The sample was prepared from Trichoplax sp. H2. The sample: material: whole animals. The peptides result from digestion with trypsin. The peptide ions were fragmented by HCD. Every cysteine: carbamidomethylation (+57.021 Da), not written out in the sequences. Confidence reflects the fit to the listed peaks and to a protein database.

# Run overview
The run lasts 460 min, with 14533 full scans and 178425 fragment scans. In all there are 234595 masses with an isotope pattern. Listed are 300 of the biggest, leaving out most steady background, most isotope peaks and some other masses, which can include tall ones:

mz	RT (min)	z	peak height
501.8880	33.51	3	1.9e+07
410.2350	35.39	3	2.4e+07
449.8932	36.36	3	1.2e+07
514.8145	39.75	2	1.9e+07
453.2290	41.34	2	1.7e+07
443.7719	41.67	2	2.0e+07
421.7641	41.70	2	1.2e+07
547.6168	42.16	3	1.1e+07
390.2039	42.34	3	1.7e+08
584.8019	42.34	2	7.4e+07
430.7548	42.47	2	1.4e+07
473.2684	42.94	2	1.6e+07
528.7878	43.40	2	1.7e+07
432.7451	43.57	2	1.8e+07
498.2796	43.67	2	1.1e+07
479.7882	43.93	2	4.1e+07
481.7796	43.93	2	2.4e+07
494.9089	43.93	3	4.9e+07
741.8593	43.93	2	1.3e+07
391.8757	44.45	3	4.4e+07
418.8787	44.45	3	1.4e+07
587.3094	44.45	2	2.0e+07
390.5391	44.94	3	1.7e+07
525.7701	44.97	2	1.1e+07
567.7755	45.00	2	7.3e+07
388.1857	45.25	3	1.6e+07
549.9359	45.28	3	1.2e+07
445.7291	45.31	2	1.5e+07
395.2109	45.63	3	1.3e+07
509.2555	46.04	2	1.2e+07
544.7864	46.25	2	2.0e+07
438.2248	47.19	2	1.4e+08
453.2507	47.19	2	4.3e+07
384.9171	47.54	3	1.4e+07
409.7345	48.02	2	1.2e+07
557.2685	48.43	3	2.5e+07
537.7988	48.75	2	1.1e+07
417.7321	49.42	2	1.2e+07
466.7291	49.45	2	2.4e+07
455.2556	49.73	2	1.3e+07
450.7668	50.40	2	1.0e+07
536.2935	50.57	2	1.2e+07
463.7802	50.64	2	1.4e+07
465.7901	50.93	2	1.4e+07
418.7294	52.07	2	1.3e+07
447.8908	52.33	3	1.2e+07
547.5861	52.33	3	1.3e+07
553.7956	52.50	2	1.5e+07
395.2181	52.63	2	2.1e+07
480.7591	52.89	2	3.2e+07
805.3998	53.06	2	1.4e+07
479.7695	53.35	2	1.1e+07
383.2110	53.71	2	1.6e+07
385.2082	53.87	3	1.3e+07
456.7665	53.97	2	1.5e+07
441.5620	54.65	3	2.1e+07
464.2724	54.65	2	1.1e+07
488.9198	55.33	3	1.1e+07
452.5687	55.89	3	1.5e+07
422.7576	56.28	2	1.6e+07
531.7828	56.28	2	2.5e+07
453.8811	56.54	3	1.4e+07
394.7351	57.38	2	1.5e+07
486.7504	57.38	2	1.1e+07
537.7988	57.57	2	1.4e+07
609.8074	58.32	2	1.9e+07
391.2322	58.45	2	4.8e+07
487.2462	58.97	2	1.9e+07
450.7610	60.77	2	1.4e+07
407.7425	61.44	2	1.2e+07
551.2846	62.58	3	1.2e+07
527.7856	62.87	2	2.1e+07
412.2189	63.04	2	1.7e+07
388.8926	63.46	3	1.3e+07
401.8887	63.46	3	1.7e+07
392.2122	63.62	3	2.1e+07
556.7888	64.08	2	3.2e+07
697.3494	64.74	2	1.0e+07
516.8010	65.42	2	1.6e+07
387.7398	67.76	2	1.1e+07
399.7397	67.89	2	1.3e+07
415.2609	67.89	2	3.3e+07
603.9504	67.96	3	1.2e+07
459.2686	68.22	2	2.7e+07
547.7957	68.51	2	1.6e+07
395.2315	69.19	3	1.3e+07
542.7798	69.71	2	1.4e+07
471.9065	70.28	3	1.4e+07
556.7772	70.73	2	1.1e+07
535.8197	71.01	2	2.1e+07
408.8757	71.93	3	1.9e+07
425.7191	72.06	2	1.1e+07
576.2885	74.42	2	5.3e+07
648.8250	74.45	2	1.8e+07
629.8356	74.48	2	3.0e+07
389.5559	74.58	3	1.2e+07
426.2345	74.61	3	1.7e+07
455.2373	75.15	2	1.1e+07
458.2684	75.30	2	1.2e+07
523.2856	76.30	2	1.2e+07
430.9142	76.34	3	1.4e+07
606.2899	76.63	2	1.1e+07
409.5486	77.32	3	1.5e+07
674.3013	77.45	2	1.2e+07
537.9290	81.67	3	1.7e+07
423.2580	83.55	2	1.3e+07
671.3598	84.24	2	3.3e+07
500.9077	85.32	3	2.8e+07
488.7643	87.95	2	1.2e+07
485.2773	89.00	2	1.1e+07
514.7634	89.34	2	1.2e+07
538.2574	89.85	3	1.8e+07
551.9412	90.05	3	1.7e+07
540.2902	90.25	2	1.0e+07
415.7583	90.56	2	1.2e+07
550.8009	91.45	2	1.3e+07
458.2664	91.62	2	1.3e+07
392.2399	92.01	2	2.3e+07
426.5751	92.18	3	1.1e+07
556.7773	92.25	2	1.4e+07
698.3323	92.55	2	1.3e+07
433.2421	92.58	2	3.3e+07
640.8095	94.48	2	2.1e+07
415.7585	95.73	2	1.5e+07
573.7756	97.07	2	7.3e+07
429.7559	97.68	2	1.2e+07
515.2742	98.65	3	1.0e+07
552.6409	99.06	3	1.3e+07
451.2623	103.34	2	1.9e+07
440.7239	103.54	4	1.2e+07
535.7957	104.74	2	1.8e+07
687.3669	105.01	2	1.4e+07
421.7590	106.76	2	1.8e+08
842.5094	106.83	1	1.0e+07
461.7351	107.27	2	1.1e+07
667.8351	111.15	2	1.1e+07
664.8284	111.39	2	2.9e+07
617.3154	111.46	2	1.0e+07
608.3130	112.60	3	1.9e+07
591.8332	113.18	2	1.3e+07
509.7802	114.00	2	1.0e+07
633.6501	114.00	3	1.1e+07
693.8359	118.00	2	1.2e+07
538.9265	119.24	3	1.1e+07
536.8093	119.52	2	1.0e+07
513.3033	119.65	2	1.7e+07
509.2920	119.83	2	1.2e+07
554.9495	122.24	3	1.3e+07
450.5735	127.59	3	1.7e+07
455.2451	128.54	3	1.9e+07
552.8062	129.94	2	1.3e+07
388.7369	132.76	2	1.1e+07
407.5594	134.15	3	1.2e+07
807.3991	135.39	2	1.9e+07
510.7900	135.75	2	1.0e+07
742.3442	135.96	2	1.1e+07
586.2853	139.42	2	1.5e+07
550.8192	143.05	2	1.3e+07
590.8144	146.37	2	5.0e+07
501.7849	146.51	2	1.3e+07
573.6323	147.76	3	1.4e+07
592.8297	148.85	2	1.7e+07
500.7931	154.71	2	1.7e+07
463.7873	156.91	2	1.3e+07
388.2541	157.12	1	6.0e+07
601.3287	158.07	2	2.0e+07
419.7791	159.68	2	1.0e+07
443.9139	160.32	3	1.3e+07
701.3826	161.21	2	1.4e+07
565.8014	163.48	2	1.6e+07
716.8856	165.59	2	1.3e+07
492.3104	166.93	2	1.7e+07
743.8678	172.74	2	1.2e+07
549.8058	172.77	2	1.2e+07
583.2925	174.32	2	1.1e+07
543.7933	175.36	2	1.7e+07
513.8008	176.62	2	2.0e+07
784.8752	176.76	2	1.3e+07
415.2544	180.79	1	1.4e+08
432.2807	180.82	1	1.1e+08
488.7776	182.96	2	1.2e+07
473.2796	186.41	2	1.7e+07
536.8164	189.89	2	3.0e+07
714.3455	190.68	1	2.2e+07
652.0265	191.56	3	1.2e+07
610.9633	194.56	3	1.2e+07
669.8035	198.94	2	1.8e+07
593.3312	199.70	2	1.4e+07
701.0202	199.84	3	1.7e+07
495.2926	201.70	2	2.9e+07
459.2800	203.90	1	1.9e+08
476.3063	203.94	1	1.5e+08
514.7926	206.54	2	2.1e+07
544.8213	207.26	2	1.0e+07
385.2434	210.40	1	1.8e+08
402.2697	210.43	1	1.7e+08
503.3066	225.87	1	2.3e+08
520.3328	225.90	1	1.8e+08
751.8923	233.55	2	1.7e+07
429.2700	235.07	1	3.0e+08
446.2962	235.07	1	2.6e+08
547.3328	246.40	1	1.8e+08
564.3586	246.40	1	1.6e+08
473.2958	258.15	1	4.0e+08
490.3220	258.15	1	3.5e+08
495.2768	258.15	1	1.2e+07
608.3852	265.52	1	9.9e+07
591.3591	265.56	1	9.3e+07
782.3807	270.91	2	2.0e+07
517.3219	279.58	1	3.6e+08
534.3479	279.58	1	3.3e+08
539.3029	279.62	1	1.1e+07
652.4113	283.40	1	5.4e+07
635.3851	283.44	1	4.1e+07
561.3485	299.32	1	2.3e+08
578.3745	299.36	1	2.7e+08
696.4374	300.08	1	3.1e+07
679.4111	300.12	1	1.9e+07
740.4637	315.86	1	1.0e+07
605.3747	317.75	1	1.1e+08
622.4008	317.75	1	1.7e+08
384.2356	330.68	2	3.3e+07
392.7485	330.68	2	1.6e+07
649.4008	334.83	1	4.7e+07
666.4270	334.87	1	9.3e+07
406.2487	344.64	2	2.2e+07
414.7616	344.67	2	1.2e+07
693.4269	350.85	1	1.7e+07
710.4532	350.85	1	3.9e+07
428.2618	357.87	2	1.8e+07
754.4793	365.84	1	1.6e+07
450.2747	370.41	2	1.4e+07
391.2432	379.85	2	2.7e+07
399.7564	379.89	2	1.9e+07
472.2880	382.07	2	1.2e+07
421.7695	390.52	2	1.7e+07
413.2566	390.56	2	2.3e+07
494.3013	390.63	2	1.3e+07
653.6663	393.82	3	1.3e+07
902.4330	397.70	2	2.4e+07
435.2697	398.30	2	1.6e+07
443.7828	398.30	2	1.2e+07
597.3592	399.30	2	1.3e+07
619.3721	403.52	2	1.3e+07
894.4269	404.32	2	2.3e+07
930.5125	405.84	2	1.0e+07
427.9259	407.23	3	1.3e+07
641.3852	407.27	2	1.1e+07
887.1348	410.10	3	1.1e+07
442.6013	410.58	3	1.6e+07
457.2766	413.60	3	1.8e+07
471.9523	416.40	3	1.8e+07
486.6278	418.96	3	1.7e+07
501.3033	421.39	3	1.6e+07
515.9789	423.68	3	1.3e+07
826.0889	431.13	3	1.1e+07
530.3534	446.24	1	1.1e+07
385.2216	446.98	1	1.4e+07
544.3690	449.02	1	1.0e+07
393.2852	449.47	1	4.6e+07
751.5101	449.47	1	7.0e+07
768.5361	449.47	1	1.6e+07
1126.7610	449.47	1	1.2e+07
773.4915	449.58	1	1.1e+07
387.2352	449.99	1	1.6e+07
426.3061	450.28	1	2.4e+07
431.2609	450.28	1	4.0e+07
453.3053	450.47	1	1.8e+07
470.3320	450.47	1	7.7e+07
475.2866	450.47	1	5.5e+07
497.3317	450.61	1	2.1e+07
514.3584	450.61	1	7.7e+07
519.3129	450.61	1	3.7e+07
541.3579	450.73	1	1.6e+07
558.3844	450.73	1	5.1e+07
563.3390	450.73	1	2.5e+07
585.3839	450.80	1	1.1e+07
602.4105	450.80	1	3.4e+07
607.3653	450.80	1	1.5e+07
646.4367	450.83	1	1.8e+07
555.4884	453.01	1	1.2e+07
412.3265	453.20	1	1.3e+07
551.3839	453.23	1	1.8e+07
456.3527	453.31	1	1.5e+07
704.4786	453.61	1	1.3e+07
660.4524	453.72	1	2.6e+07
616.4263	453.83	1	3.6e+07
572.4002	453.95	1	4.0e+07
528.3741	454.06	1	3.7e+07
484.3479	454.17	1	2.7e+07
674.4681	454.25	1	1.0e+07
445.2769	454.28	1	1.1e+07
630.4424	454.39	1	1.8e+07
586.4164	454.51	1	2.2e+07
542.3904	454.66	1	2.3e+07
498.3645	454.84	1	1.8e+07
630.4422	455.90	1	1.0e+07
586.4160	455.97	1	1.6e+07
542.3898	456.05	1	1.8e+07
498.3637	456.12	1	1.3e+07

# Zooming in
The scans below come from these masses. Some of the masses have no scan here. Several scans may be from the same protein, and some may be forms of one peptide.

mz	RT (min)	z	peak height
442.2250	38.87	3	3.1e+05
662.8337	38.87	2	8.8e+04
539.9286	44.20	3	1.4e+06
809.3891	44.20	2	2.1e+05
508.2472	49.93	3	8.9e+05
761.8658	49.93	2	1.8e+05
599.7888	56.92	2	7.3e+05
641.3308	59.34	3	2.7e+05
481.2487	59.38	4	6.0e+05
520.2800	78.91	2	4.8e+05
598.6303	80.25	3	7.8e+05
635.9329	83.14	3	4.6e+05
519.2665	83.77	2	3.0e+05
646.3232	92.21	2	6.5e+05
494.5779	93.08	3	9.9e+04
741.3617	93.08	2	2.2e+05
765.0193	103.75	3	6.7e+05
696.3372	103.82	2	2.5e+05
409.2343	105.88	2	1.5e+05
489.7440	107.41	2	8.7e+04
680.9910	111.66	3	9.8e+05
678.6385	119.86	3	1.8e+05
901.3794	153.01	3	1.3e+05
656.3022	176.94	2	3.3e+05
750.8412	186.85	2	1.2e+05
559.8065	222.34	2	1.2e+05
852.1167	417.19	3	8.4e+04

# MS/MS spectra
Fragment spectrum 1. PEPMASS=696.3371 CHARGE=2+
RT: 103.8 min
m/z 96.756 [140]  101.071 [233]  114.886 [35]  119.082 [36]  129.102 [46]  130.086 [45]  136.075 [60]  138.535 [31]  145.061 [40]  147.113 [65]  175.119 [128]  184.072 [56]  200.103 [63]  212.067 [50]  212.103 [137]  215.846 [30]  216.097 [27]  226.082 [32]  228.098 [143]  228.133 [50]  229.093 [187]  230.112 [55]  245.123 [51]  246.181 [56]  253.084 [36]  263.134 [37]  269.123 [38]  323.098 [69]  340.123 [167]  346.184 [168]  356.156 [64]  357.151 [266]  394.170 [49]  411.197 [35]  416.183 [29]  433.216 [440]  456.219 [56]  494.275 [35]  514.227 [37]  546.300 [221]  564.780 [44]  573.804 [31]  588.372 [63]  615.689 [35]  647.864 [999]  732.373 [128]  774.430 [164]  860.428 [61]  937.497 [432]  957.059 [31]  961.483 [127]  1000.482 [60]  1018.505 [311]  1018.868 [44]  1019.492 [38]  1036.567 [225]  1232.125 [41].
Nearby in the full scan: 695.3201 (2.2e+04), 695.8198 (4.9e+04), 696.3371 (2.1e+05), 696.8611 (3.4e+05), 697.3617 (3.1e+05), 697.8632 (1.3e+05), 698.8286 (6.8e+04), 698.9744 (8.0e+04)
Peak labels: 175.12 is y1 +R, 346.18 is y3 +GN, 433.22 is y4 +S, 546.30 is y5 +L, 732.37 is y6 +W, 961.48 is y8 +TQ, 1018.51 is y9 +G, 145.06 is b2 +SG, 564.78 is y10-H2O^2, 228.10 is b3-H2O, 356.16 is b4-H2O, 514.23 is b6-H2O, 101.07 is Q immonium
Peptide call: SGTQGTQWLSGNR
Match probability: 0.99
Probable co-eluting peptide: NNQVYGEQTIVK, 2+, precursor 696.86. Ions: 147.11 is y1, 229.09 is b2, 246.18 is y2, 357.15 is b3, 456.22 is b4, 588.37 is y5, 774.43 is y7, 937.50 is y8, 1036.57 is y9

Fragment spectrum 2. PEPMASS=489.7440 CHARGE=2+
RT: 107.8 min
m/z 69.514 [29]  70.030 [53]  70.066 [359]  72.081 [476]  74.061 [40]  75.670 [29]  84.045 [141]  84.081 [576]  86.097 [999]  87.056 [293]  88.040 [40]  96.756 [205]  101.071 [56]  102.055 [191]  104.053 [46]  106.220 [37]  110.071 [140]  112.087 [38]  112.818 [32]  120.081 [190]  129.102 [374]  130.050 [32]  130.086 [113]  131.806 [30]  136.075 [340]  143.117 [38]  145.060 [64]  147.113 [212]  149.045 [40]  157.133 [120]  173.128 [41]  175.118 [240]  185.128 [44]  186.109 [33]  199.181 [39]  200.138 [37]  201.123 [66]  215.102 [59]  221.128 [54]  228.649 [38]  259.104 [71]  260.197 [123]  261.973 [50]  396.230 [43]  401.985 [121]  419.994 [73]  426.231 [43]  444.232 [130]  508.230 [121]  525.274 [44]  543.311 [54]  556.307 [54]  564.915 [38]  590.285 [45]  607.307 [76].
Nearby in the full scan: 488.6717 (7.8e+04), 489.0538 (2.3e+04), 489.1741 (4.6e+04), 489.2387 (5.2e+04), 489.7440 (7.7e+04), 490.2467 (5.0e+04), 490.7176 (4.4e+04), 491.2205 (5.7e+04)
Peak labels: 175.12 is y1 +R, 508.23 is y3 +WM(+15.99), 607.31 is y4 +V, 145.06 is b2 +SG, 259.10 is b3 +N, 444.23 is y3-CH4SO, 590.29 is y4-NH3, 72.08 is V immonium, 86.10 is L/I immonium, 87.06 is N immonium, 104.05 is M immonium, 112.09 is R-NH3 immonium
Peptide call: SGNLVWM(+15.99)R
Match probability: 0.55

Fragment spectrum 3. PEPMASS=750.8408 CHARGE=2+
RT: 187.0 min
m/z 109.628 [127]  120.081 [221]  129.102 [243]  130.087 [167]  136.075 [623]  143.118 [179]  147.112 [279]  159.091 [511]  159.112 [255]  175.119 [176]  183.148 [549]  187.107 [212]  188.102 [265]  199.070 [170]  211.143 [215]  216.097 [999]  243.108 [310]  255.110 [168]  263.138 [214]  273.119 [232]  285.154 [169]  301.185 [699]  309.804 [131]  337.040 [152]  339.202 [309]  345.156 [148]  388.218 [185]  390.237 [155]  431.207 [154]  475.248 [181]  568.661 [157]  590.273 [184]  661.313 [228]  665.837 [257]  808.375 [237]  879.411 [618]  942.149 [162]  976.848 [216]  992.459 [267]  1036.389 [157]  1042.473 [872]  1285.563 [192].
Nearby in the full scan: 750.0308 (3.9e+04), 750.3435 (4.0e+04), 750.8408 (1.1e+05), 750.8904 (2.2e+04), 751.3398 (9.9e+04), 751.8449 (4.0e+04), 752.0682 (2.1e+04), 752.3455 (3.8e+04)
Peak labels: 147.11 is y1 +K, 301.19 is y3 +PG, 388.22 is y4 +S, 475.25 is y5 +S, 590.27 is y6 +D, 661.31 is y7 +A, 808.38 is y8 +F, 879.41 is y9 +A, 1042.47 is y10 +Y, 1285.56 is y12 +GW, 216.10 is b2 +NT, 273.12 is b3 +G, 129.10 is y1-H2O, 130.09 is y1-NH3, 187.11 is y2-NH3, 431.21 is y9-H2O^2, 199.07 is b2-NH3, 255.11 is b3-H2O, 188.10 is a2, 345.16 is internal TGW, 120.08 is F immonium, 136.08 is Y immonium, 159.09 is W immonium
Peptide call: NTGWYAFADSSPGK
Match probability: 0.99

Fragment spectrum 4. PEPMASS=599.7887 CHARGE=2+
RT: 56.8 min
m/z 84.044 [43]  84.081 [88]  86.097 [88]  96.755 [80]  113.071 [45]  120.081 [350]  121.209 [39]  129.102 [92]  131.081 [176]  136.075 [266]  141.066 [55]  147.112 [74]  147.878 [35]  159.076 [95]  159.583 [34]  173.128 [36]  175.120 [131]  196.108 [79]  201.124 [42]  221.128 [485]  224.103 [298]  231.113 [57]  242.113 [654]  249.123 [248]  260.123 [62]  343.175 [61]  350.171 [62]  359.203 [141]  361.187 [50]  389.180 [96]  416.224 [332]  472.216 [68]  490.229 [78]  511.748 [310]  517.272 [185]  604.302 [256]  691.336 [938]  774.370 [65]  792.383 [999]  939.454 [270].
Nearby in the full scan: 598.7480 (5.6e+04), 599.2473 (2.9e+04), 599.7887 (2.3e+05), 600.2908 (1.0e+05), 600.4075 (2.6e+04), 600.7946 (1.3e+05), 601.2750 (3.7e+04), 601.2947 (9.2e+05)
Peak labels: 175.12 is y1 +R, 359.20 is y3 +PS, 416.22 is y4 +G, 517.27 is y5 +T, 604.30 is y6 +S, 691.34 is y7 +S, 792.38 is y8 +T, 939.45 is y9 +F, 159.08 is b2 +GT, 260.12 is b3 +T, 774.37 is y8-H2O, 511.75 is y10-H2O^2, 141.07 is b2-H2O, 242.11 is b3-H2O, 389.18 is b4-H2O, 490.23 is b5-H2O, 131.08 is a2, 221.13 is internal TF-CO, 231.11 is internal TF-H2O, 249.12 is internal TF, 350.17 is internal TTF, 120.08 is F immonium
Peptide call: GTTFTSSTGPSR
Match probability: 0.99

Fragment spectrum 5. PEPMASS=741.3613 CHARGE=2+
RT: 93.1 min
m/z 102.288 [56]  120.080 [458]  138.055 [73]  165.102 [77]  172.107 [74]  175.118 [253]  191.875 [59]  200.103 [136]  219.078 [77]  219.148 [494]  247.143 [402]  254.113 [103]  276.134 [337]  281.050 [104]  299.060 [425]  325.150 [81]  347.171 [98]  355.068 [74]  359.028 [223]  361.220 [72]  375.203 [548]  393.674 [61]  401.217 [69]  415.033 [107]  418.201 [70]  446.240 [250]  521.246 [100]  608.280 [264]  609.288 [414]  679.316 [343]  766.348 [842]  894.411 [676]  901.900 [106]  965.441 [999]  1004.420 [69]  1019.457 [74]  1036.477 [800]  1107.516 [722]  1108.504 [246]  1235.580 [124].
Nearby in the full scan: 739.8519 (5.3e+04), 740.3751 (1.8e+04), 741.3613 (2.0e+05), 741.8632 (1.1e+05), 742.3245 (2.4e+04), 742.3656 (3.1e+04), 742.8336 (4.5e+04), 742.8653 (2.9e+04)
Peak labels: 175.12 is y1 +R, 361.22 is y3 +SV, 521.25 is y4 +C, 608.28 is y5 +S, 679.32 is y6 +A, 766.35 is y7 +S, 894.41 is y8 +Q, 965.44 is y9 +A, 1036.48 is y10 +A, 1107.52 is y11 +A, 1235.58 is y12 +Q, 247.14 is b2 +VF, 375.20 is b3 +Q, 446.24 is b4 +A, 1019.46 is y10-NH3, 609.29 is y12-H2O^2, 219.15 is a2, 172.11 is internal QA-CO, 200.10 is internal QA, 276.13 is internal FQ, 347.17 is internal FQA, 120.08 is F immonium
Peptide call: VFQAAAQSASCSVR
Match probability: 0.99

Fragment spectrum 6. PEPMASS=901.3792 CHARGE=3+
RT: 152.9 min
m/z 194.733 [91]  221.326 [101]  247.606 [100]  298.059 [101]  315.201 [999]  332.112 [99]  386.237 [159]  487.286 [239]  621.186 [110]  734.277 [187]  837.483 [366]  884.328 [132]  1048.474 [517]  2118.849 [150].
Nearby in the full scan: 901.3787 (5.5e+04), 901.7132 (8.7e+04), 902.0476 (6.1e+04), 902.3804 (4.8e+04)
Peak labels: 315.20 is y3 +PAK, 386.24 is y4 +A, 487.29 is y5 +T, 1048.47 is y10, 332.11 is b3 +SDE, 734.28 is b6 +NKC
Peptide call: SDENKCPATCSFEQGTCGWTAPAK
Match probability: 0.90

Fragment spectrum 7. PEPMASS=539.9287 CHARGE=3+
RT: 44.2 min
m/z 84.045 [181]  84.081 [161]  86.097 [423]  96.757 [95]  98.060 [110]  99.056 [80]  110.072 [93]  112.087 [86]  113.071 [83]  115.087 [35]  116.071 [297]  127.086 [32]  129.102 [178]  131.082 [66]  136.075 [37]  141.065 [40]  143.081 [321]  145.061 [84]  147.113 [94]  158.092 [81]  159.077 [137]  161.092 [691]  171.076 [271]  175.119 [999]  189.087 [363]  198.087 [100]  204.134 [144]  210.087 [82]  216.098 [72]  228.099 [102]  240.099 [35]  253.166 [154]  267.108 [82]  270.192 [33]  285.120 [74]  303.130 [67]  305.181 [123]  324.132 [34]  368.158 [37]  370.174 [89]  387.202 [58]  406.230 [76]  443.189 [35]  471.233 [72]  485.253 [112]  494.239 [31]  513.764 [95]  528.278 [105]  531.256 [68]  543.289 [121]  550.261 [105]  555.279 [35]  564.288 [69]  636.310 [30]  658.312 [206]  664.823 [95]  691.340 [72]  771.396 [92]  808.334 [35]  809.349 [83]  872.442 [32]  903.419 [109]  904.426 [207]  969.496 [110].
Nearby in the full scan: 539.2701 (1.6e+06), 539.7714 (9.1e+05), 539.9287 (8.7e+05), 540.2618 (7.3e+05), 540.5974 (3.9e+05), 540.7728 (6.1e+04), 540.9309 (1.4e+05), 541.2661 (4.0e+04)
Peak labels: 147.11 is y1 +K, 204.13 is y2 +G, 305.18 is y3 +T, 406.23 is y4 +T, 543.29 is y5 +H, 658.31 is y6 +D, 771.40 is y7 +I, 872.44 is y8 +T, 969.50 is y9 +P, 485.25 is y9^2, 513.76 is y10^2 +G, 564.29 is y11^2 +T, 636.31 is y13^2 +GS, 664.82 is y14^2 +G, 189.09 is b2 +TS, 129.10 is y1-H2O, 555.28 is y11-H2O^2, 171.08 is b2-H2O, 161.09 is a2, 198.09 is internal TGG-H2O, 216.10 is internal TGG, 303.13 is internal STGG, 84.08 is K-NH3 immonium, 86.10 is L/I immonium, 110.07 is H immonium
Peptide call: TSTGGSTGPTIDHTTGK
Match probability: 0.99

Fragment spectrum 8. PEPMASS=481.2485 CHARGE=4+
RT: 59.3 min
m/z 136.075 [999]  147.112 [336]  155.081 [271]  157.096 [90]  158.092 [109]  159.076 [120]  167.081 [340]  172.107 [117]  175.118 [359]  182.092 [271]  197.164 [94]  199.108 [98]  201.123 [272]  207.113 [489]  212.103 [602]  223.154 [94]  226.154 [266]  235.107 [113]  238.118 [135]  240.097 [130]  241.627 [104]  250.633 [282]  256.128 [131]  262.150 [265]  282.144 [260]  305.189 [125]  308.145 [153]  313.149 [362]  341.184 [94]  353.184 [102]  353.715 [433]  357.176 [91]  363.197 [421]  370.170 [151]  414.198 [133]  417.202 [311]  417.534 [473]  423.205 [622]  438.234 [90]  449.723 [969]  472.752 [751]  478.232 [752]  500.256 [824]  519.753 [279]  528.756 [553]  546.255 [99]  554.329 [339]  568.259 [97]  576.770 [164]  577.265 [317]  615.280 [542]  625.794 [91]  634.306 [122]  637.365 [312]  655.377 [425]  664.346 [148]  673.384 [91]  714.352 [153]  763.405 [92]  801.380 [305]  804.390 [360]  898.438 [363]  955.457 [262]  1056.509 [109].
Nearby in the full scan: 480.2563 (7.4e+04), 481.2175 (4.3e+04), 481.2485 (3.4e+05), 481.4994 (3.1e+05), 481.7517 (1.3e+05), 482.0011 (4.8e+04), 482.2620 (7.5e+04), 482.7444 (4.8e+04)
Peak labels: 175.12 is y1 +R, 262.15 is y2 +S, 363.20 is y3 +T, 500.26 is y4 +H, 250.63 is y4^2, 615.28 is y5 +D, 308.15 is y5^2, 714.35 is y6 +V, 801.38 is y7 +S, 898.44 is y8 +P, 449.72 is y8^2, 955.46 is y9 +G, 478.23 is y9^2, 1056.51 is y10 +T, 528.76 is y10^2, 634.31 is y12^2 +PN, 423.21 is y12^3, 554.33 is b6, 655.38 is b7 +T, 158.09 is y1-NH3, 241.63 is y4-H2O^2, 519.75 is y10-H2O^2, 576.77 is y11-H2O^2, 577.27 is y11-NH3^2, 625.79 is y12-NH3^2, 637.37 is b7-H2O, 155.08 is internal GP, 159.08 is internal TG, 199.11 is internal PT, 212.10 is internal PN, 238.12 is internal GPT-H2O, 256.13 is internal GPT, 313.15 is internal TPN, 341.18 is internal GPSV, 357.18 is internal PTGT, 370.17 is internal GTPN, 414.20 is internal TPNT
Peptide call: KIGPTGTPNTGPSVDHTSR
Match probability: 0.99

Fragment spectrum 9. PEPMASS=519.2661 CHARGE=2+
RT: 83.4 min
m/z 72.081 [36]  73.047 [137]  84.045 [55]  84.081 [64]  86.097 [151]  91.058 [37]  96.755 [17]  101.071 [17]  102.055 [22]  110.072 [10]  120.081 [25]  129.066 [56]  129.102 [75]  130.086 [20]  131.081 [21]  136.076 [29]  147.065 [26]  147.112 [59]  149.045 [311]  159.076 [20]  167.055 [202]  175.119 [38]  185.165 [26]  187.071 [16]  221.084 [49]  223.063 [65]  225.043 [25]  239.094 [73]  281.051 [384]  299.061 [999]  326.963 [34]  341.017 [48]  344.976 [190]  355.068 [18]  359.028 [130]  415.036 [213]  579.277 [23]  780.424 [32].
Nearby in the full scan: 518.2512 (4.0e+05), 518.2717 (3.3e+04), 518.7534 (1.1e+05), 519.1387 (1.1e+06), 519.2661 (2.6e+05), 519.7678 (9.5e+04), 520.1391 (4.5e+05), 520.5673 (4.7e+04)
Peak labels: 147.11 is y1 +K, 780.42 is y8, 129.10 is y1-H2O, 130.09 is y1-NH3, 102.06 is a1, 84.05 is E-H2O immonium, 84.08 is K-NH3 immonium, 86.10 is L/I immonium, 101.07 is Q immonium, 120.08 is F immonium
Peptide call: EQGSTFGAIK
Match probability: 0.60

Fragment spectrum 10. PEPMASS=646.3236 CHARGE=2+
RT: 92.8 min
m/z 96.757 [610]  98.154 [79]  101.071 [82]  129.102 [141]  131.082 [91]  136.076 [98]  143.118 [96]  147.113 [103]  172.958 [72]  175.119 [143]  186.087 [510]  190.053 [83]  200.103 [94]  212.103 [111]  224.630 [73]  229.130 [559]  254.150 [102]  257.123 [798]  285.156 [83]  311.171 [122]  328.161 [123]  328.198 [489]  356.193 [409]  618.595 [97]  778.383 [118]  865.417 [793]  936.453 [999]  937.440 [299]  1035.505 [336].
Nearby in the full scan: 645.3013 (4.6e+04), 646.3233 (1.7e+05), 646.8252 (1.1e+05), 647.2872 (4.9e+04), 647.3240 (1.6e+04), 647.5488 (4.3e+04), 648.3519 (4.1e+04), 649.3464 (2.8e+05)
Peak labels: 175.12 is y1 +R, 778.38 is y7, 865.42 is y8 +S, 936.45 is y9 +A, 186.09 is b3 +GAG, 257.12 is b4 +A, 356.19 is b5 +V, 101.07 is a2, 229.13 is a4, 328.20 is a5, 200.10 is internal AGA
Peptide call: GAGAVASSNTGPFR
Match probability: 0.90

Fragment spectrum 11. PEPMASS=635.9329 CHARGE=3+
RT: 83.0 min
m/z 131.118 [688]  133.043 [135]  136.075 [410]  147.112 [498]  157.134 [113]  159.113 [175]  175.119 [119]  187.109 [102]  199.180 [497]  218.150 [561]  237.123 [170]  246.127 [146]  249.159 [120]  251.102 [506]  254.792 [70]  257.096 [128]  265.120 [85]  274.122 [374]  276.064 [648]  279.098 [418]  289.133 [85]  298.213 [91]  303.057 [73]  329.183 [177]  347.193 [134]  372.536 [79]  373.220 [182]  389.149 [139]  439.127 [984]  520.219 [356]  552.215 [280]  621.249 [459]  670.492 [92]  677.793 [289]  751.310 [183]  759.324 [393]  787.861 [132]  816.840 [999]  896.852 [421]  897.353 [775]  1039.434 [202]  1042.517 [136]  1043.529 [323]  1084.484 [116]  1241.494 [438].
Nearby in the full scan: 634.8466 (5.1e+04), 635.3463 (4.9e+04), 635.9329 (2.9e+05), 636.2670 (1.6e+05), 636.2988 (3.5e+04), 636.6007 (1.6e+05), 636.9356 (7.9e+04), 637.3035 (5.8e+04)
Peak labels: 147.11 is y1 +K, 218.15 is y2 +A, 347.19 is y3 +E, 751.31 is y7, 1039.43 is y9 +CK, 520.22 is y9^2, 1241.49 is y11 +SD, 621.25 is y11^2, 677.79 is y12^2 +I, 759.32 is y13^2 +Y, 816.84 is y14^2 +D, 896.85 is y15^2 +C, 274.12 is b2 +IC, 389.15 is b3 +D, 552.22 is b4 +Y, 329.18 is y3-H2O, 246.13 is a2, 251.10 is internal DY-CO, 276.06 is internal CD, 279.10 is internal DY, 289.13 is internal CK, 439.13 is internal CDY, 133.04 is C(cam) immonium, 136.08 is Y immonium, 897.35 is y15^2 isotope
Peptide call: ICDYISDCKDSSDEAK
Match probability: 0.99

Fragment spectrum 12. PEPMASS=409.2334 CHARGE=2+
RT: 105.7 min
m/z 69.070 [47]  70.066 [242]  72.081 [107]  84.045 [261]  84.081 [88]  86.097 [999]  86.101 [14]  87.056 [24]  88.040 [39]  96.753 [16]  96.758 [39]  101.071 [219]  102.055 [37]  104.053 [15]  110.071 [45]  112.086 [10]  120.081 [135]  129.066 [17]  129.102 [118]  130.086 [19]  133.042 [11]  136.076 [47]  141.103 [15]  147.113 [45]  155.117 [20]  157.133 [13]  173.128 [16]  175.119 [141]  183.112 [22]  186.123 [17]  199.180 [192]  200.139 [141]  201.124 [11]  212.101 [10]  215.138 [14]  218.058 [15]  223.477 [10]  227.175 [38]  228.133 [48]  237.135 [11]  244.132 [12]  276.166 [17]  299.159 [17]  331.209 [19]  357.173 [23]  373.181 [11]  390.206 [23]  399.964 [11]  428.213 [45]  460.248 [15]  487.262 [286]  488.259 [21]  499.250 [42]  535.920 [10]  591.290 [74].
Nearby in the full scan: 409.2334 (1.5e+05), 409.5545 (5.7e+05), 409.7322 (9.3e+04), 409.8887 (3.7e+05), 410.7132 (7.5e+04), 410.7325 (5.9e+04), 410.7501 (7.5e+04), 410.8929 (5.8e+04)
Peak labels: 175.12 is y1 +R, 331.21 is y3 +GV, 460.25 is y4 +E, 591.29 is y5 +M, 227.18 is b2 +LI, 487.26 is b4 +ME, 199.18 is a2, 72.08 is V immonium, 84.05 is E-H2O immonium, 86.10 is L/I immonium, 102.06 is E immonium, 104.05 is M immonium, 112.09 is R-NH3 immonium
Peptide call: LIMEGVR
Match probability: 0.80
Probable co-eluting peptide: NIEAAIQPNTR, 3+, precursor 409.55. Ions: 228.13 is b2, 276.17 is y2, 357.17 is b3, 390.21 is y3, 428.21 is b4, 499.25 is b5

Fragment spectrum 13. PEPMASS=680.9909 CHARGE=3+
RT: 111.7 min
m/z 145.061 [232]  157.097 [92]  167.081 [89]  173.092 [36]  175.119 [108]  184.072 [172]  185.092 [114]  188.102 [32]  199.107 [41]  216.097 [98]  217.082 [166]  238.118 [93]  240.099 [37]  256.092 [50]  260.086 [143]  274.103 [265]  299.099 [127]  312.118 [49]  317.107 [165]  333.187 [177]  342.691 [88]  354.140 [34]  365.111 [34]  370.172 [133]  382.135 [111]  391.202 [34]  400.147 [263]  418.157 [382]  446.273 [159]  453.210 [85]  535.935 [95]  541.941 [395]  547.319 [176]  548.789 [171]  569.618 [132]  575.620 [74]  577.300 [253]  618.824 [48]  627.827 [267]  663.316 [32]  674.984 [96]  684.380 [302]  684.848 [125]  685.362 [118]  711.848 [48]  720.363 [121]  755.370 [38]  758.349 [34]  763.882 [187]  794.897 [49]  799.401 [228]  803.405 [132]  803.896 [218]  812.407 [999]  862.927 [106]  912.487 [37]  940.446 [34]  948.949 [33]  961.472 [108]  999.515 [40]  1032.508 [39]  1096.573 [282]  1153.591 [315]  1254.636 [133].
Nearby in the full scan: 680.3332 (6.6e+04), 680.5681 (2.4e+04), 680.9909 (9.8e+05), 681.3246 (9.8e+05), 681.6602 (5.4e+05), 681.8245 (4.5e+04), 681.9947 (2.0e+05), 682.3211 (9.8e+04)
Peak labels: 175.12 is y1 +R, 333.19 is y3 +GT, 446.27 is y4 +L, 547.32 is y5 +T, 684.38 is y6 +H, 342.69 is y6^2, 799.40 is y7 +D, 912.49 is y8 +I, 999.52 is y9 +S, 1096.57 is y10 +P, 548.79 is y10^2, 1153.59 is y11 +G, 577.30 is y11^2, 1254.64 is y12 +T, 627.83 is y12^2, 684.85 is y13^2 +N, 720.36 is y14^2 +A, 763.88 is y15^2 +S, 812.41 is y16^2 +P, 862.93 is y17^2 +T, 948.95 is y19^2 +GD, 145.06 is b2 +GS, 317.11 is b4 +GD, 418.16 is b5 +T, 391.20 is y7-H2O^2, 618.82 is y12-H2O^2, 711.85 is y14-NH3^2, 755.37 is y15-NH3^2, 803.41 is y16-H2O^2, 803.90 is y16-NH3^2, 940.45 is y19-NH3^2, 184.07 is b3-H2O, 299.10 is b4-H2O, 400.15 is b5-H2O, 674.98 is p-H2O^3, 157.10 is internal PS-CO, 167.08 is internal PS-H2O, 185.09 is internal PS, 188.10 is internal NT-CO, 199.11 is internal TP, 216.10 is internal NT, 217.08 is internal DT, 256.09 is internal GDT-H2O, 260.09 is internal SGD, 274.10 is internal GDT, 354.14 is internal DHT, 370.17 is internal PSAN, 453.21 is internal SIDH
Peptide call: GSGDTPSANTGPSIDHTLGTR
Match probability: 0.99

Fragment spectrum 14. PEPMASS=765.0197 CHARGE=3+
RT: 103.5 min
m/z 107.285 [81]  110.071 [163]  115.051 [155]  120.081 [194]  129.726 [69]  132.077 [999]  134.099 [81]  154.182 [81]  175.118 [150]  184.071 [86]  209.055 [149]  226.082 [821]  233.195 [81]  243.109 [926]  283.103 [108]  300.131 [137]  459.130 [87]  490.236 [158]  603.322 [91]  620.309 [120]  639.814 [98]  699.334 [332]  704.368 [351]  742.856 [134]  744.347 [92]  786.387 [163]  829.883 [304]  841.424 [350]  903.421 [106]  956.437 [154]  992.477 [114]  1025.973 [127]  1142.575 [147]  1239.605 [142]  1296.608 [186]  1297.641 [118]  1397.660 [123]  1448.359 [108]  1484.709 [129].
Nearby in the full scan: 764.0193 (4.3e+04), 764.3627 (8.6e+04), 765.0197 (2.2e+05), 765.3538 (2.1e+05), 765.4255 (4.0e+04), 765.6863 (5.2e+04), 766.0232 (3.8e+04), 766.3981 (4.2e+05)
Peak labels: 175.12 is y1 +R, 490.24 is y4 +NSN, 603.32 is y5 +L, 704.37 is y6 +T, 841.42 is y7 +H, 956.44 is y8 +D, 1142.58 is y10 +SV, 1239.61 is y11 +P, 620.31 is y11^2, 1296.61 is y12 +G, 1397.66 is y13 +T, 699.33 is y13^2, 1484.71 is y14 +S, 742.86 is y14^2, 786.39 is y15^2 +S, 829.88 is y16^2 +S, 903.42 is y17^2 +F, 1025.97 is y20^2 +GST, 243.11 is b2 +NQ, 300.13 is b3 +G, 639.81 is y12-H2O^2, 226.08 is b2-NH3, 283.10 is b3-NH3, 110.07 is H immonium, 120.08 is F immonium
Peptide call: NQGSTFSSSTGPSVDHTLNSNR
Match probability: 0.99

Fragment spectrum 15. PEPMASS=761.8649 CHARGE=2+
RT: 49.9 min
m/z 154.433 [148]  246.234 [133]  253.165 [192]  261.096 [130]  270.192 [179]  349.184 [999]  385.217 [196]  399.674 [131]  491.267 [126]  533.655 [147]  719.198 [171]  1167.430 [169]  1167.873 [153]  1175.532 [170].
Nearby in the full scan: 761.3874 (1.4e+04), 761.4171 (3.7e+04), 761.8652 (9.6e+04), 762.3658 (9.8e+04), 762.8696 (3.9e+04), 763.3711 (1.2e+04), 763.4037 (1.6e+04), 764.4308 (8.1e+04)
Peak labels: 349.18 is y3 +SSR, 270.19 is b2 +LR, 385.22 is b3 +D, 253.17 is b2-NH3
Peptide call: LRDTYPANAGDSSR
Match probability: 0.60

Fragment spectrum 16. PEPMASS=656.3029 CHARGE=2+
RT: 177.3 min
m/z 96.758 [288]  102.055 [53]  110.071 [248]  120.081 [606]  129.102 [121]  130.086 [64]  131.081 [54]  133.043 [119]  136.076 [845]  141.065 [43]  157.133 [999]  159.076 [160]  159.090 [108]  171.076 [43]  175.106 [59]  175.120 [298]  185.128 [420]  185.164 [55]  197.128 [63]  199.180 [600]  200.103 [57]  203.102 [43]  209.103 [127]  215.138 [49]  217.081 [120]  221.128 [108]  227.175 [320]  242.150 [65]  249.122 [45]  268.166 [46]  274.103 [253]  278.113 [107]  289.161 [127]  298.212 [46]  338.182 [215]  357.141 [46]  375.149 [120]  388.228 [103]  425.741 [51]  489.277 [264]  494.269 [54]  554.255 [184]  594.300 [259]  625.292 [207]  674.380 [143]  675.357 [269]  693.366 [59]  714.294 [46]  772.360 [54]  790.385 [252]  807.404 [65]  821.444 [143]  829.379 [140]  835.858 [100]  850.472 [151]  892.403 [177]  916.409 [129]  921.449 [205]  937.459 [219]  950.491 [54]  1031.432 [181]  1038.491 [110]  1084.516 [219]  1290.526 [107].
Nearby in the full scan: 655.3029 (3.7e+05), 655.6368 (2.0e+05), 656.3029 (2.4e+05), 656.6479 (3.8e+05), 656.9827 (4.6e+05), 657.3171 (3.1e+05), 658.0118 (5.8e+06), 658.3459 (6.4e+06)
Peak labels: 175.12 is y1 +R, 289.16 is y2 +N, 388.23 is y3 +V, 489.28 is y4 +T, 675.36 is y5 +W, 338.18 is y5^2, 790.39 is y6 +D, 937.46 is y7 +F, 1038.49 is y8 +T, 159.08 is b2 +TG, 274.10 is b3 +D, 375.15 is b4 +T, 772.36 is y6-H2O, 141.07 is b2-H2O, 357.14 is b4-H2O, 131.08 is a2, 120.08 is F immonium, 159.09 is W immonium
Peptide call: TGDTFDWTVNR
Match probability: 0.99
Probable co-eluting peptide: LLYNNVSNFAR, 2+, precursor 655.85. Ions: 227.18 is b2, 594.30 is y5, 693.37 is y6, 807.40 is y7, 921.45 is y8, 1084.52 is y9

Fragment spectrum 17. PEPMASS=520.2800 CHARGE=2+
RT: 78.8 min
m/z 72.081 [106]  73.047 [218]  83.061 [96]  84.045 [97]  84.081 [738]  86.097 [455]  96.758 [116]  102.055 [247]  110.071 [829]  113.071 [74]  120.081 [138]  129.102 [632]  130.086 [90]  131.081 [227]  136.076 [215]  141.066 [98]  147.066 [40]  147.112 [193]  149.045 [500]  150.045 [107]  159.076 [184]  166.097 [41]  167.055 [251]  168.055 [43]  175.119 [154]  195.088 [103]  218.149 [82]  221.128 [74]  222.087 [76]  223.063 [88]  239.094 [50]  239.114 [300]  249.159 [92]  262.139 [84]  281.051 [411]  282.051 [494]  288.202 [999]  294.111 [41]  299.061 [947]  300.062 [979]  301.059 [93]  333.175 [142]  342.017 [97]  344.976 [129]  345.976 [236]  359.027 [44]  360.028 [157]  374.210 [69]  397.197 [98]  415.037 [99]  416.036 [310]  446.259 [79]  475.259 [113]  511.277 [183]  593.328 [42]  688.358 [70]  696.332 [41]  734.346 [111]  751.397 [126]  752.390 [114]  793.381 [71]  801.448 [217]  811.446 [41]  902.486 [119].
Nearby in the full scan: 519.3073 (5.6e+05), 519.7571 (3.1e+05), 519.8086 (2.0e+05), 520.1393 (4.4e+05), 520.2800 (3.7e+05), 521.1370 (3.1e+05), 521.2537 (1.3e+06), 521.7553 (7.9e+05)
Peak labels: 175.12 is y1 +R, 288.20 is y2 +I, 688.36 is y6, 801.45 is y7 +I, 902.49 is y8 +T, 239.11 is b2 +HT, 734.35 is b7-H2O, 511.28 is p-H2O^2, 72.08 is V immonium, 86.10 is L/I immonium, 110.07 is H immonium
Peptide call: HTIAVDDIR
Match probability: 0.99
Probable co-eluting peptide: ASEGTFIADK, 2+, precursor 519.76. Ions: 147.11 is y1, 159.08 is b2, 262.14 is y2, 333.18 is y3, 446.26 is y4, 593.33 is y5, 751.40 is y7

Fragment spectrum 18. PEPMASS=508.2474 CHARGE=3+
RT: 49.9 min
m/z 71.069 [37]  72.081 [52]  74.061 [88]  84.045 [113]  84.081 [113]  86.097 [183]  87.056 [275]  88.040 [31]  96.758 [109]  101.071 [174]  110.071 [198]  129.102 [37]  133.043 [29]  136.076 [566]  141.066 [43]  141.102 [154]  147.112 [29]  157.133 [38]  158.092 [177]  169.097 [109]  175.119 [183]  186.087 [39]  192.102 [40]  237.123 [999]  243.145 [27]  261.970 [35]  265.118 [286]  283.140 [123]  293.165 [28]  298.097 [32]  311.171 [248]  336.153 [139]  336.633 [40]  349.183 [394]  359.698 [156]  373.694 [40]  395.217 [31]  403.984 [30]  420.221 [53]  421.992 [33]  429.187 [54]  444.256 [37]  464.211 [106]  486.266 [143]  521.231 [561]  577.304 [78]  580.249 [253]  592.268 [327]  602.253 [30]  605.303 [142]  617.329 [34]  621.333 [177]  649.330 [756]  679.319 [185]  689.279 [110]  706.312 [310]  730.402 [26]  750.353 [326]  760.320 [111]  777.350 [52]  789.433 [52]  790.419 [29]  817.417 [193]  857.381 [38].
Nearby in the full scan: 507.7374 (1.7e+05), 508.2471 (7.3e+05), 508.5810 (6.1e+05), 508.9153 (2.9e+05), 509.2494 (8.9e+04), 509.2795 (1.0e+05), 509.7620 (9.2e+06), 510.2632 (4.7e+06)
Peak labels: 175.12 is y1 +R, 349.18 is y3 +SS, 464.21 is y4 +D, 521.23 is y5 +G, 592.27 is y6 +A, 706.31 is y7 +N, 777.35 is y8 +A, 486.27 is b4, 649.33 is b5 +Y, 373.69 is b6^2 +P, 817.42 is b7 +A, 158.09 is y1-NH3, 689.28 is y7-NH3, 760.32 is y8-NH3, 857.38 is y9-NH3, 429.19 is y9-NH3^2, 621.33 is a5, 141.10 is internal PA-CO, 169.10 is internal PA, 186.09 is internal AN, 237.12 is internal TY-CO, 265.12 is internal TY, 283.14 is internal PAN, 74.06 is T immonium, 86.10 is L/I immonium, 87.06 is N immonium, 88.04 is D immonium, 136.08 is Y immonium
Peptide call: LRDTYPANAGDSSR
Match probability: 0.99

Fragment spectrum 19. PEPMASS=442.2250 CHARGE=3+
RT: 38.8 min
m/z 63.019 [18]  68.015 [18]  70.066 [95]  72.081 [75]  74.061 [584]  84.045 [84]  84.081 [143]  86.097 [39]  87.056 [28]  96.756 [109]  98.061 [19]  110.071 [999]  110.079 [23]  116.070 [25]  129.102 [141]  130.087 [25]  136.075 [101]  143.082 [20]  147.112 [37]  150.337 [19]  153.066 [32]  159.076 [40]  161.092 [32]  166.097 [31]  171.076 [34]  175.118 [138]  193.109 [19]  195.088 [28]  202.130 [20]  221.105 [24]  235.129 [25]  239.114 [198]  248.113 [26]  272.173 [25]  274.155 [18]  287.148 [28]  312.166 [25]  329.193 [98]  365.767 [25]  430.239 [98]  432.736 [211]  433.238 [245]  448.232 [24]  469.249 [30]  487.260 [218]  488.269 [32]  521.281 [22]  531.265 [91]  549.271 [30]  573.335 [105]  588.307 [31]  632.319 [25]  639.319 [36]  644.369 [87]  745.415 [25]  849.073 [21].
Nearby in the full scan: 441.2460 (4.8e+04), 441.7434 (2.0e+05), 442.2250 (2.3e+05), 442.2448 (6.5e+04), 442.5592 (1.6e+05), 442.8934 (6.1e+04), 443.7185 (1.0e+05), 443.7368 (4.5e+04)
Peak labels: 175.12 is y1 +R, 272.17 is y2 +P, 329.19 is y3 +G, 430.24 is y4 +T, 487.26 is y5 +G, 588.31 is y6 +T, 448.23 is b4, 549.27 is b5 +T, 312.17 is y3-NH3, 469.25 is y5-H2O, 235.13 is y5-H2O^2, 287.15 is b2-NH3, 531.27 is b5-H2O, 632.32 is b6-H2O, 521.28 is a5, 70.07 is P immonium, 74.06 is T immonium
Peptide call: FRGSTTSTGTGPR
Match probability: 0.99

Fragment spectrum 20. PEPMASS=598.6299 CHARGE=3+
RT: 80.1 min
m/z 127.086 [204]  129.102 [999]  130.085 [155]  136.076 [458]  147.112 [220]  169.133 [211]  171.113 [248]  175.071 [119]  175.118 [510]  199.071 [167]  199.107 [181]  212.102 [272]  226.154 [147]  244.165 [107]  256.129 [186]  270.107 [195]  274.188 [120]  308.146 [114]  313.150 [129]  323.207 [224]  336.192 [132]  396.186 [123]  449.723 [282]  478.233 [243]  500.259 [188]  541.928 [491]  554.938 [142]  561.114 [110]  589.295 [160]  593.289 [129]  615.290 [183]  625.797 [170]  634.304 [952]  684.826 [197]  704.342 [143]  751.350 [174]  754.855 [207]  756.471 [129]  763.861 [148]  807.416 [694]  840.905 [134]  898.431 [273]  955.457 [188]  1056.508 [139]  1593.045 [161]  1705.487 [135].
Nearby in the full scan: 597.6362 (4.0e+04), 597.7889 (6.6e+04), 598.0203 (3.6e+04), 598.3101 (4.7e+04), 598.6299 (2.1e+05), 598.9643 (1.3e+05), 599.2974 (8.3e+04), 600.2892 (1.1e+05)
Relative to scan 8, the neutral mass is about 128.10 Da lighter. Shared peaks include that scan's y5, y5^2, y8, y8^2, y9, y9^2, y10 and y12^2.
Peak labels: 175.12 is y1 +R, 500.26 is y4 +HTS, 615.29 is y5 +D, 308.15 is y5^2, 898.43 is y8 +PSV, 449.72 is y8^2, 955.46 is y9 +G, 478.23 is y9^2, 1056.51 is y10 +T, 634.30 is y12^2 +PN, 684.83 is y13^2 +T, 763.86 is y15^2 +TG, 541.93 is y16^3 +P, 840.91 is y17^2 +G, 171.11 is b2 +IG, 625.80 is y12-NH3^2, 704.34 is y14-H2O^2, 754.86 is y15-H2O^2, 256.13 is internal GPT, 313.15 is internal TPN
Peptide call: IGPTGTPNTGPSVDHTSR
Match probability: 0.99

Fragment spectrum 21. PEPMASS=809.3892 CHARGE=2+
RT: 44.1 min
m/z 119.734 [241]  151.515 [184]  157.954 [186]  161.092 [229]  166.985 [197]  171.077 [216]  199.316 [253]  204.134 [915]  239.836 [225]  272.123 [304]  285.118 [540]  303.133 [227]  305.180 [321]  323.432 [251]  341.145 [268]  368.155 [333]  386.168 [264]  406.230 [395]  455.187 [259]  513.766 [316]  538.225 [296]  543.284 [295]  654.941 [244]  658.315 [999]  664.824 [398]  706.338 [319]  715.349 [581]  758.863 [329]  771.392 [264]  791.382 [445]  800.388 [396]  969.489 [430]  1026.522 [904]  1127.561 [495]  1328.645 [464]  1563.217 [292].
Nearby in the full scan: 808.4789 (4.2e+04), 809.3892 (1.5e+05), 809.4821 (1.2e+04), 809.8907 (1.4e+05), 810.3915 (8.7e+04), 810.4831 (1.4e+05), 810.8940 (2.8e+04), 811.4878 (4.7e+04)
Same neutral mass as scan 7, in a different charge state and at about the same time. Shared peaks include that scan's y3, y4, y5, y6, y7, y9, y10^2 and y14^2.
Peak labels: 204.13 is y2 +GK, 305.18 is y3 +T, 406.23 is y4 +T, 543.28 is y5 +H, 658.32 is y6 +D, 771.39 is y7 +I, 969.49 is y9 +PT, 1026.52 is y10 +G, 513.77 is y10^2, 1127.56 is y11 +T, 1328.65 is y14 +GGS, 664.82 is y14^2, 715.35 is y15^2 +T, 758.86 is y16^2 +S, 706.34 is y15-H2O^2, 171.08 is b2-H2O, 272.12 is b3-H2O, 386.17 is b5-H2O, 161.09 is a2, 800.39 is p-H2O^2, 455.19 is internal DHTT
Peptide call: TSTGGSTGPTIDHTTGK
Match probability: 0.99

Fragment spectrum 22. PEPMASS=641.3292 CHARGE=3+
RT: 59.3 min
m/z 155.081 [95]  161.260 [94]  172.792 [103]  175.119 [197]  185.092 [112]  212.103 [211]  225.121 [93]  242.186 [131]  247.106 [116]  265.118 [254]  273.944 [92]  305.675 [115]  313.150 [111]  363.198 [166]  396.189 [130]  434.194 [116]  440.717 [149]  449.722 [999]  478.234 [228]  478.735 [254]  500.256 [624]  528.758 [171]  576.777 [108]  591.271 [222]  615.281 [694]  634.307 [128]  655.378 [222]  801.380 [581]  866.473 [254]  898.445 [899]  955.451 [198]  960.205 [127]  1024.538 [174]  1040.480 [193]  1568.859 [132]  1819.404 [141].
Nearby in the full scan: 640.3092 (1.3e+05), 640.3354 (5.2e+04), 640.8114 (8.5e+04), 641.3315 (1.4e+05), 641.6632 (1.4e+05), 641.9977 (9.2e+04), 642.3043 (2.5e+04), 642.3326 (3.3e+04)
Same neutral mass as scan 8, at another charge and at about the same time. Shared peaks include scan 8's y5, y7, y8, y8^2, y9, y9^2, y10^2 and y12^2.
Peak labels: 175.12 is y1 +R, 363.20 is y3 +TS, 500.26 is y4 +H, 615.28 is y5 +D, 801.38 is y7 +SV, 898.45 is y8 +P, 449.72 is y8^2, 955.45 is y9 +G, 478.23 is y9^2, 528.76 is y10^2 +T, 634.31 is y12^2 +PN, 242.19 is b2 +KI, 655.38 is b7, 866.47 is b9 +PN, 1024.54 is b11 +TG, 440.72 is y8-H2O^2, 576.78 is y11-H2O^2, 155.08 is internal GP, 185.09 is internal PS, 212.10 is internal PN, 313.15 is internal TPN, 478.74 is y9^2 isotope
Peptide call: KIGPTGTPNTGPSVDHTSR
Match probability: 0.99

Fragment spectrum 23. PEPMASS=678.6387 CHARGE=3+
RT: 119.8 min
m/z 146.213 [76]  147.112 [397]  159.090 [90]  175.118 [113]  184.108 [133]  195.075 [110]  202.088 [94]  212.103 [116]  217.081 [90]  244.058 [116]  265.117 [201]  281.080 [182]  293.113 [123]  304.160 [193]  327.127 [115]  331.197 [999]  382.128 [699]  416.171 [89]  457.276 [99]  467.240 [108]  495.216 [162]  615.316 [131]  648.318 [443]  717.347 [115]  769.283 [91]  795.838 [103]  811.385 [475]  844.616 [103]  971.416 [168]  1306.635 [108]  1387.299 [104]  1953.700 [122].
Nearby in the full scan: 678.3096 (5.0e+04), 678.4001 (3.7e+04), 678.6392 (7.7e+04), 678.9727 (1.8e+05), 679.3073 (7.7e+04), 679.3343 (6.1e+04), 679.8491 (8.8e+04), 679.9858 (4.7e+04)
Peak labels: 147.11 is y1 +K, 331.20 is y3 +PS, 648.32 is y6 +TTD, 811.39 is y7 +Y, 971.42 is y8 +C, 212.10 is b2 +NP, 327.13 is b3 +D, 195.08 is b2-NH3, 184.11 is a2, 217.08 is internal TD, 265.12 is internal YT, 159.09 is W immonium
Peptide call: NPDNKPGGPWCYTTDPSK
Match probability: 0.90

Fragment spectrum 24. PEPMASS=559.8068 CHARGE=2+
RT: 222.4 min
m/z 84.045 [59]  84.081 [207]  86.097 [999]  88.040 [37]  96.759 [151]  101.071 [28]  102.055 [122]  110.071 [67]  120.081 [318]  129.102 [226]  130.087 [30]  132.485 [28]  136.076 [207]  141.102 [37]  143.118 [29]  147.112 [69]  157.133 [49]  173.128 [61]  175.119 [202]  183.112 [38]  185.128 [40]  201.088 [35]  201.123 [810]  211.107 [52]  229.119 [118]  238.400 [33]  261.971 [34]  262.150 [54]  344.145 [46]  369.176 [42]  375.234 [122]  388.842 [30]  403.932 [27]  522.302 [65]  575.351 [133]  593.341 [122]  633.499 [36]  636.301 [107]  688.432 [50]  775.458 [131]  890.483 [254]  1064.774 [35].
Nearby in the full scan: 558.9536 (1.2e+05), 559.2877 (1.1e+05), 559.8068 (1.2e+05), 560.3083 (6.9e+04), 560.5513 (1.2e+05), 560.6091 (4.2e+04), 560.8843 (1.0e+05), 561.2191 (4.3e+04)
Peak labels: 175.12 is y1 +R, 375.23 is y3 +SL, 575.35 is y5 +TV, 688.43 is y6 +L, 775.46 is y7 +S, 890.48 is y8 +D, 229.12 is b2 +DI, 344.15 is b3 +D, 211.11 is b2-H2O, 88.04 is a1, 201.12 is a2, 86.10 is L/I immonium
Peptide call: DIDSLTVSLR
Match probability: 0.99

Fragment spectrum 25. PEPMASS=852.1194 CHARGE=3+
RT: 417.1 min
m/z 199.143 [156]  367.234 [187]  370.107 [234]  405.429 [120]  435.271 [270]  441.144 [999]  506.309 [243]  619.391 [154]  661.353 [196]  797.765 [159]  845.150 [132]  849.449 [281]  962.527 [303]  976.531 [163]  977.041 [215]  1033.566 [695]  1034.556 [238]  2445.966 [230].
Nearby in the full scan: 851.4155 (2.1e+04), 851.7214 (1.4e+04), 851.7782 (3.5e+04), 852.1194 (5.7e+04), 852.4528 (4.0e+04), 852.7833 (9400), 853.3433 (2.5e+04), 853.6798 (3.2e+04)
Peak labels: 435.27 is y3 +FLR, 506.31 is y4 +A, 619.39 is y5 +I, 849.45 is y7 +DD, 962.53 is y8 +L, 1033.57 is y9 +A, 199.14 is b2 +VV, 661.35 is b6
Peptide call: VVFESVVGNGIFGDVALDDIAFLR picked at isotope +2
Match probability: 0.85

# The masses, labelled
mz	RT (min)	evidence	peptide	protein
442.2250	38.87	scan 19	FRGSTTSTGTGPR	MAM and LDL-receptor class A domain-containing protein 1 (B3S5T8)
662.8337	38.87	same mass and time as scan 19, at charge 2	FRGSTTSTGTGPR	MAM and LDL-receptor class A domain-containing protein 1 (B3S5T8)
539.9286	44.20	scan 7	TSTGGSTGPTIDHTTGK	MAM and LDL-receptor class A domain-containing protein 1 (B3S5T8)
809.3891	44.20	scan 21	TSTGGSTGPTIDHTTGK	MAM and LDL-receptor class A domain-containing protein 1 (B3S5T8)
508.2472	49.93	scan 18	LRDTYPANAGDSSR	MAM and LDL-receptor class A domain-containing protein 1 (B3S5T8)
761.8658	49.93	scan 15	LRDTYPANAGDSSR (uncertain)	MAM and LDL-receptor class A domain-containing protein 1 (B3S5T8), if the peptide is right
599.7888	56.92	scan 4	GTTFTSSTGPSR	MAM and LDL-receptor class A domain-containing protein 1 (B3S5T8)
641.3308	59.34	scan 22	KIGPTGTPNTGPSVDHTSR	MAM and LDL-receptor class A domain-containing protein 1 (B3S5T8)
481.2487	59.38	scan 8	KIGPTGTPNTGPSVDHTSR	MAM and LDL-receptor class A domain-containing protein 1 (B3S5T8)
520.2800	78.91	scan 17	HTIAVDDIR	MAM and LDL-receptor class A domain-containing protein 1 (B3S5T8)
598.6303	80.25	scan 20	IGPTGTPNTGPSVDHTSR	MAM and LDL-receptor class A domain-containing protein 1 (B3S5T8)
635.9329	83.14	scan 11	ICDYISDCKDSSDEAK	MAM and LDL-receptor class A domain-containing protein 1 (B3S5T8)
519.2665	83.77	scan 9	EQGSTFGAIK (uncertain)	MAM and LDL-receptor class A domain-containing protein 1 (B3S5T8), if the peptide is right
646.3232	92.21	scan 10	GAGAVASSNTGPFR	MAM and LDL-receptor class A domain-containing protein 1 (B3S5T8)
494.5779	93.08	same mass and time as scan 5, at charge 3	VFQAAAQSASCSVR	MAM and LDL-receptor class A domain-containing protein 1 (B3S5T8)
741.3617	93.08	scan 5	VFQAAAQSASCSVR	MAM and LDL-receptor class A domain-containing protein 1 (B3S5T8)
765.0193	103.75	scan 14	NQGSTFSSSTGPSVDHTLNSNR	MAM and LDL-receptor class A domain-containing protein 1 (B3S5T8)
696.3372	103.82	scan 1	SGTQGTQWLSGNR	MAM and LDL-receptor class A domain-containing protein 1 (B3S5T8)
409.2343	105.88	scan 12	LIMEGVR (uncertain)	MAM and LDL-receptor class A domain-containing protein 1 (B3S5T8), if the peptide is right
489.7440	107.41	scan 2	SGNLVWM(+15.99)R (uncertain)	MAM and LDL-receptor class A domain-containing protein 1 (B3S5T8), if the peptide is right
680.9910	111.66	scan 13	GSGDTPSANTGPSIDHTLGTR	MAM and LDL-receptor class A domain-containing protein 1 (B3S5T8)
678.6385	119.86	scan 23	NPDNKPGGPWCYTTDPSK	MAM and LDL-receptor class A domain-containing protein 1 (B3S5T8)
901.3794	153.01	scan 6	SDENKCPATCSFEQGTCGWTAPAK	MAM and LDL-receptor class A domain-containing protein 1 (B3S5T8)
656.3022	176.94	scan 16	TGDTFDWTVNR	MAM and LDL-receptor class A domain-containing protein 1 (B3S5T8)
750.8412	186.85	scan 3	NTGWYAFADSSPGK	MAM and LDL-receptor class A domain-containing protein 1 (B3S5T8)
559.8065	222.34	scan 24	DIDSLTVSLR	MAM and LDL-receptor class A domain-containing protein 1 (B3S5T8)
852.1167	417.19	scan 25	VVFESVVGNGIFGDVALDDIAFLR picked at isotope +2	MAM and LDL-receptor class A domain-containing protein 1 (B3S5T8)

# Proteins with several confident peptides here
- Scans 1, 3, 4, 5, 6, 7, 8, 10, 11, 13, 14, 16, 17, 18, 19, 20, 21, 22, 23, 24 and 25: 19 peptides of MAM and LDL-receptor class A domain-containing protein 1 (TRIADDRAFT_59472, B3S5T8, Trichoplax adhaerens). These scans cover residues 120-128, 342-354, 504-522, 614-637, 1187-1207, 1380-1397, 1530-1542, 1761-1771, 1957-1978, 2447-2462, 2699-2710, 3157-3166, 3274-3297, 3945-3958, 4623-4653, 4849-4862 and 4867-4880 of its 5205 residues. Scans 2, 9, 12 and 15 may belong here too.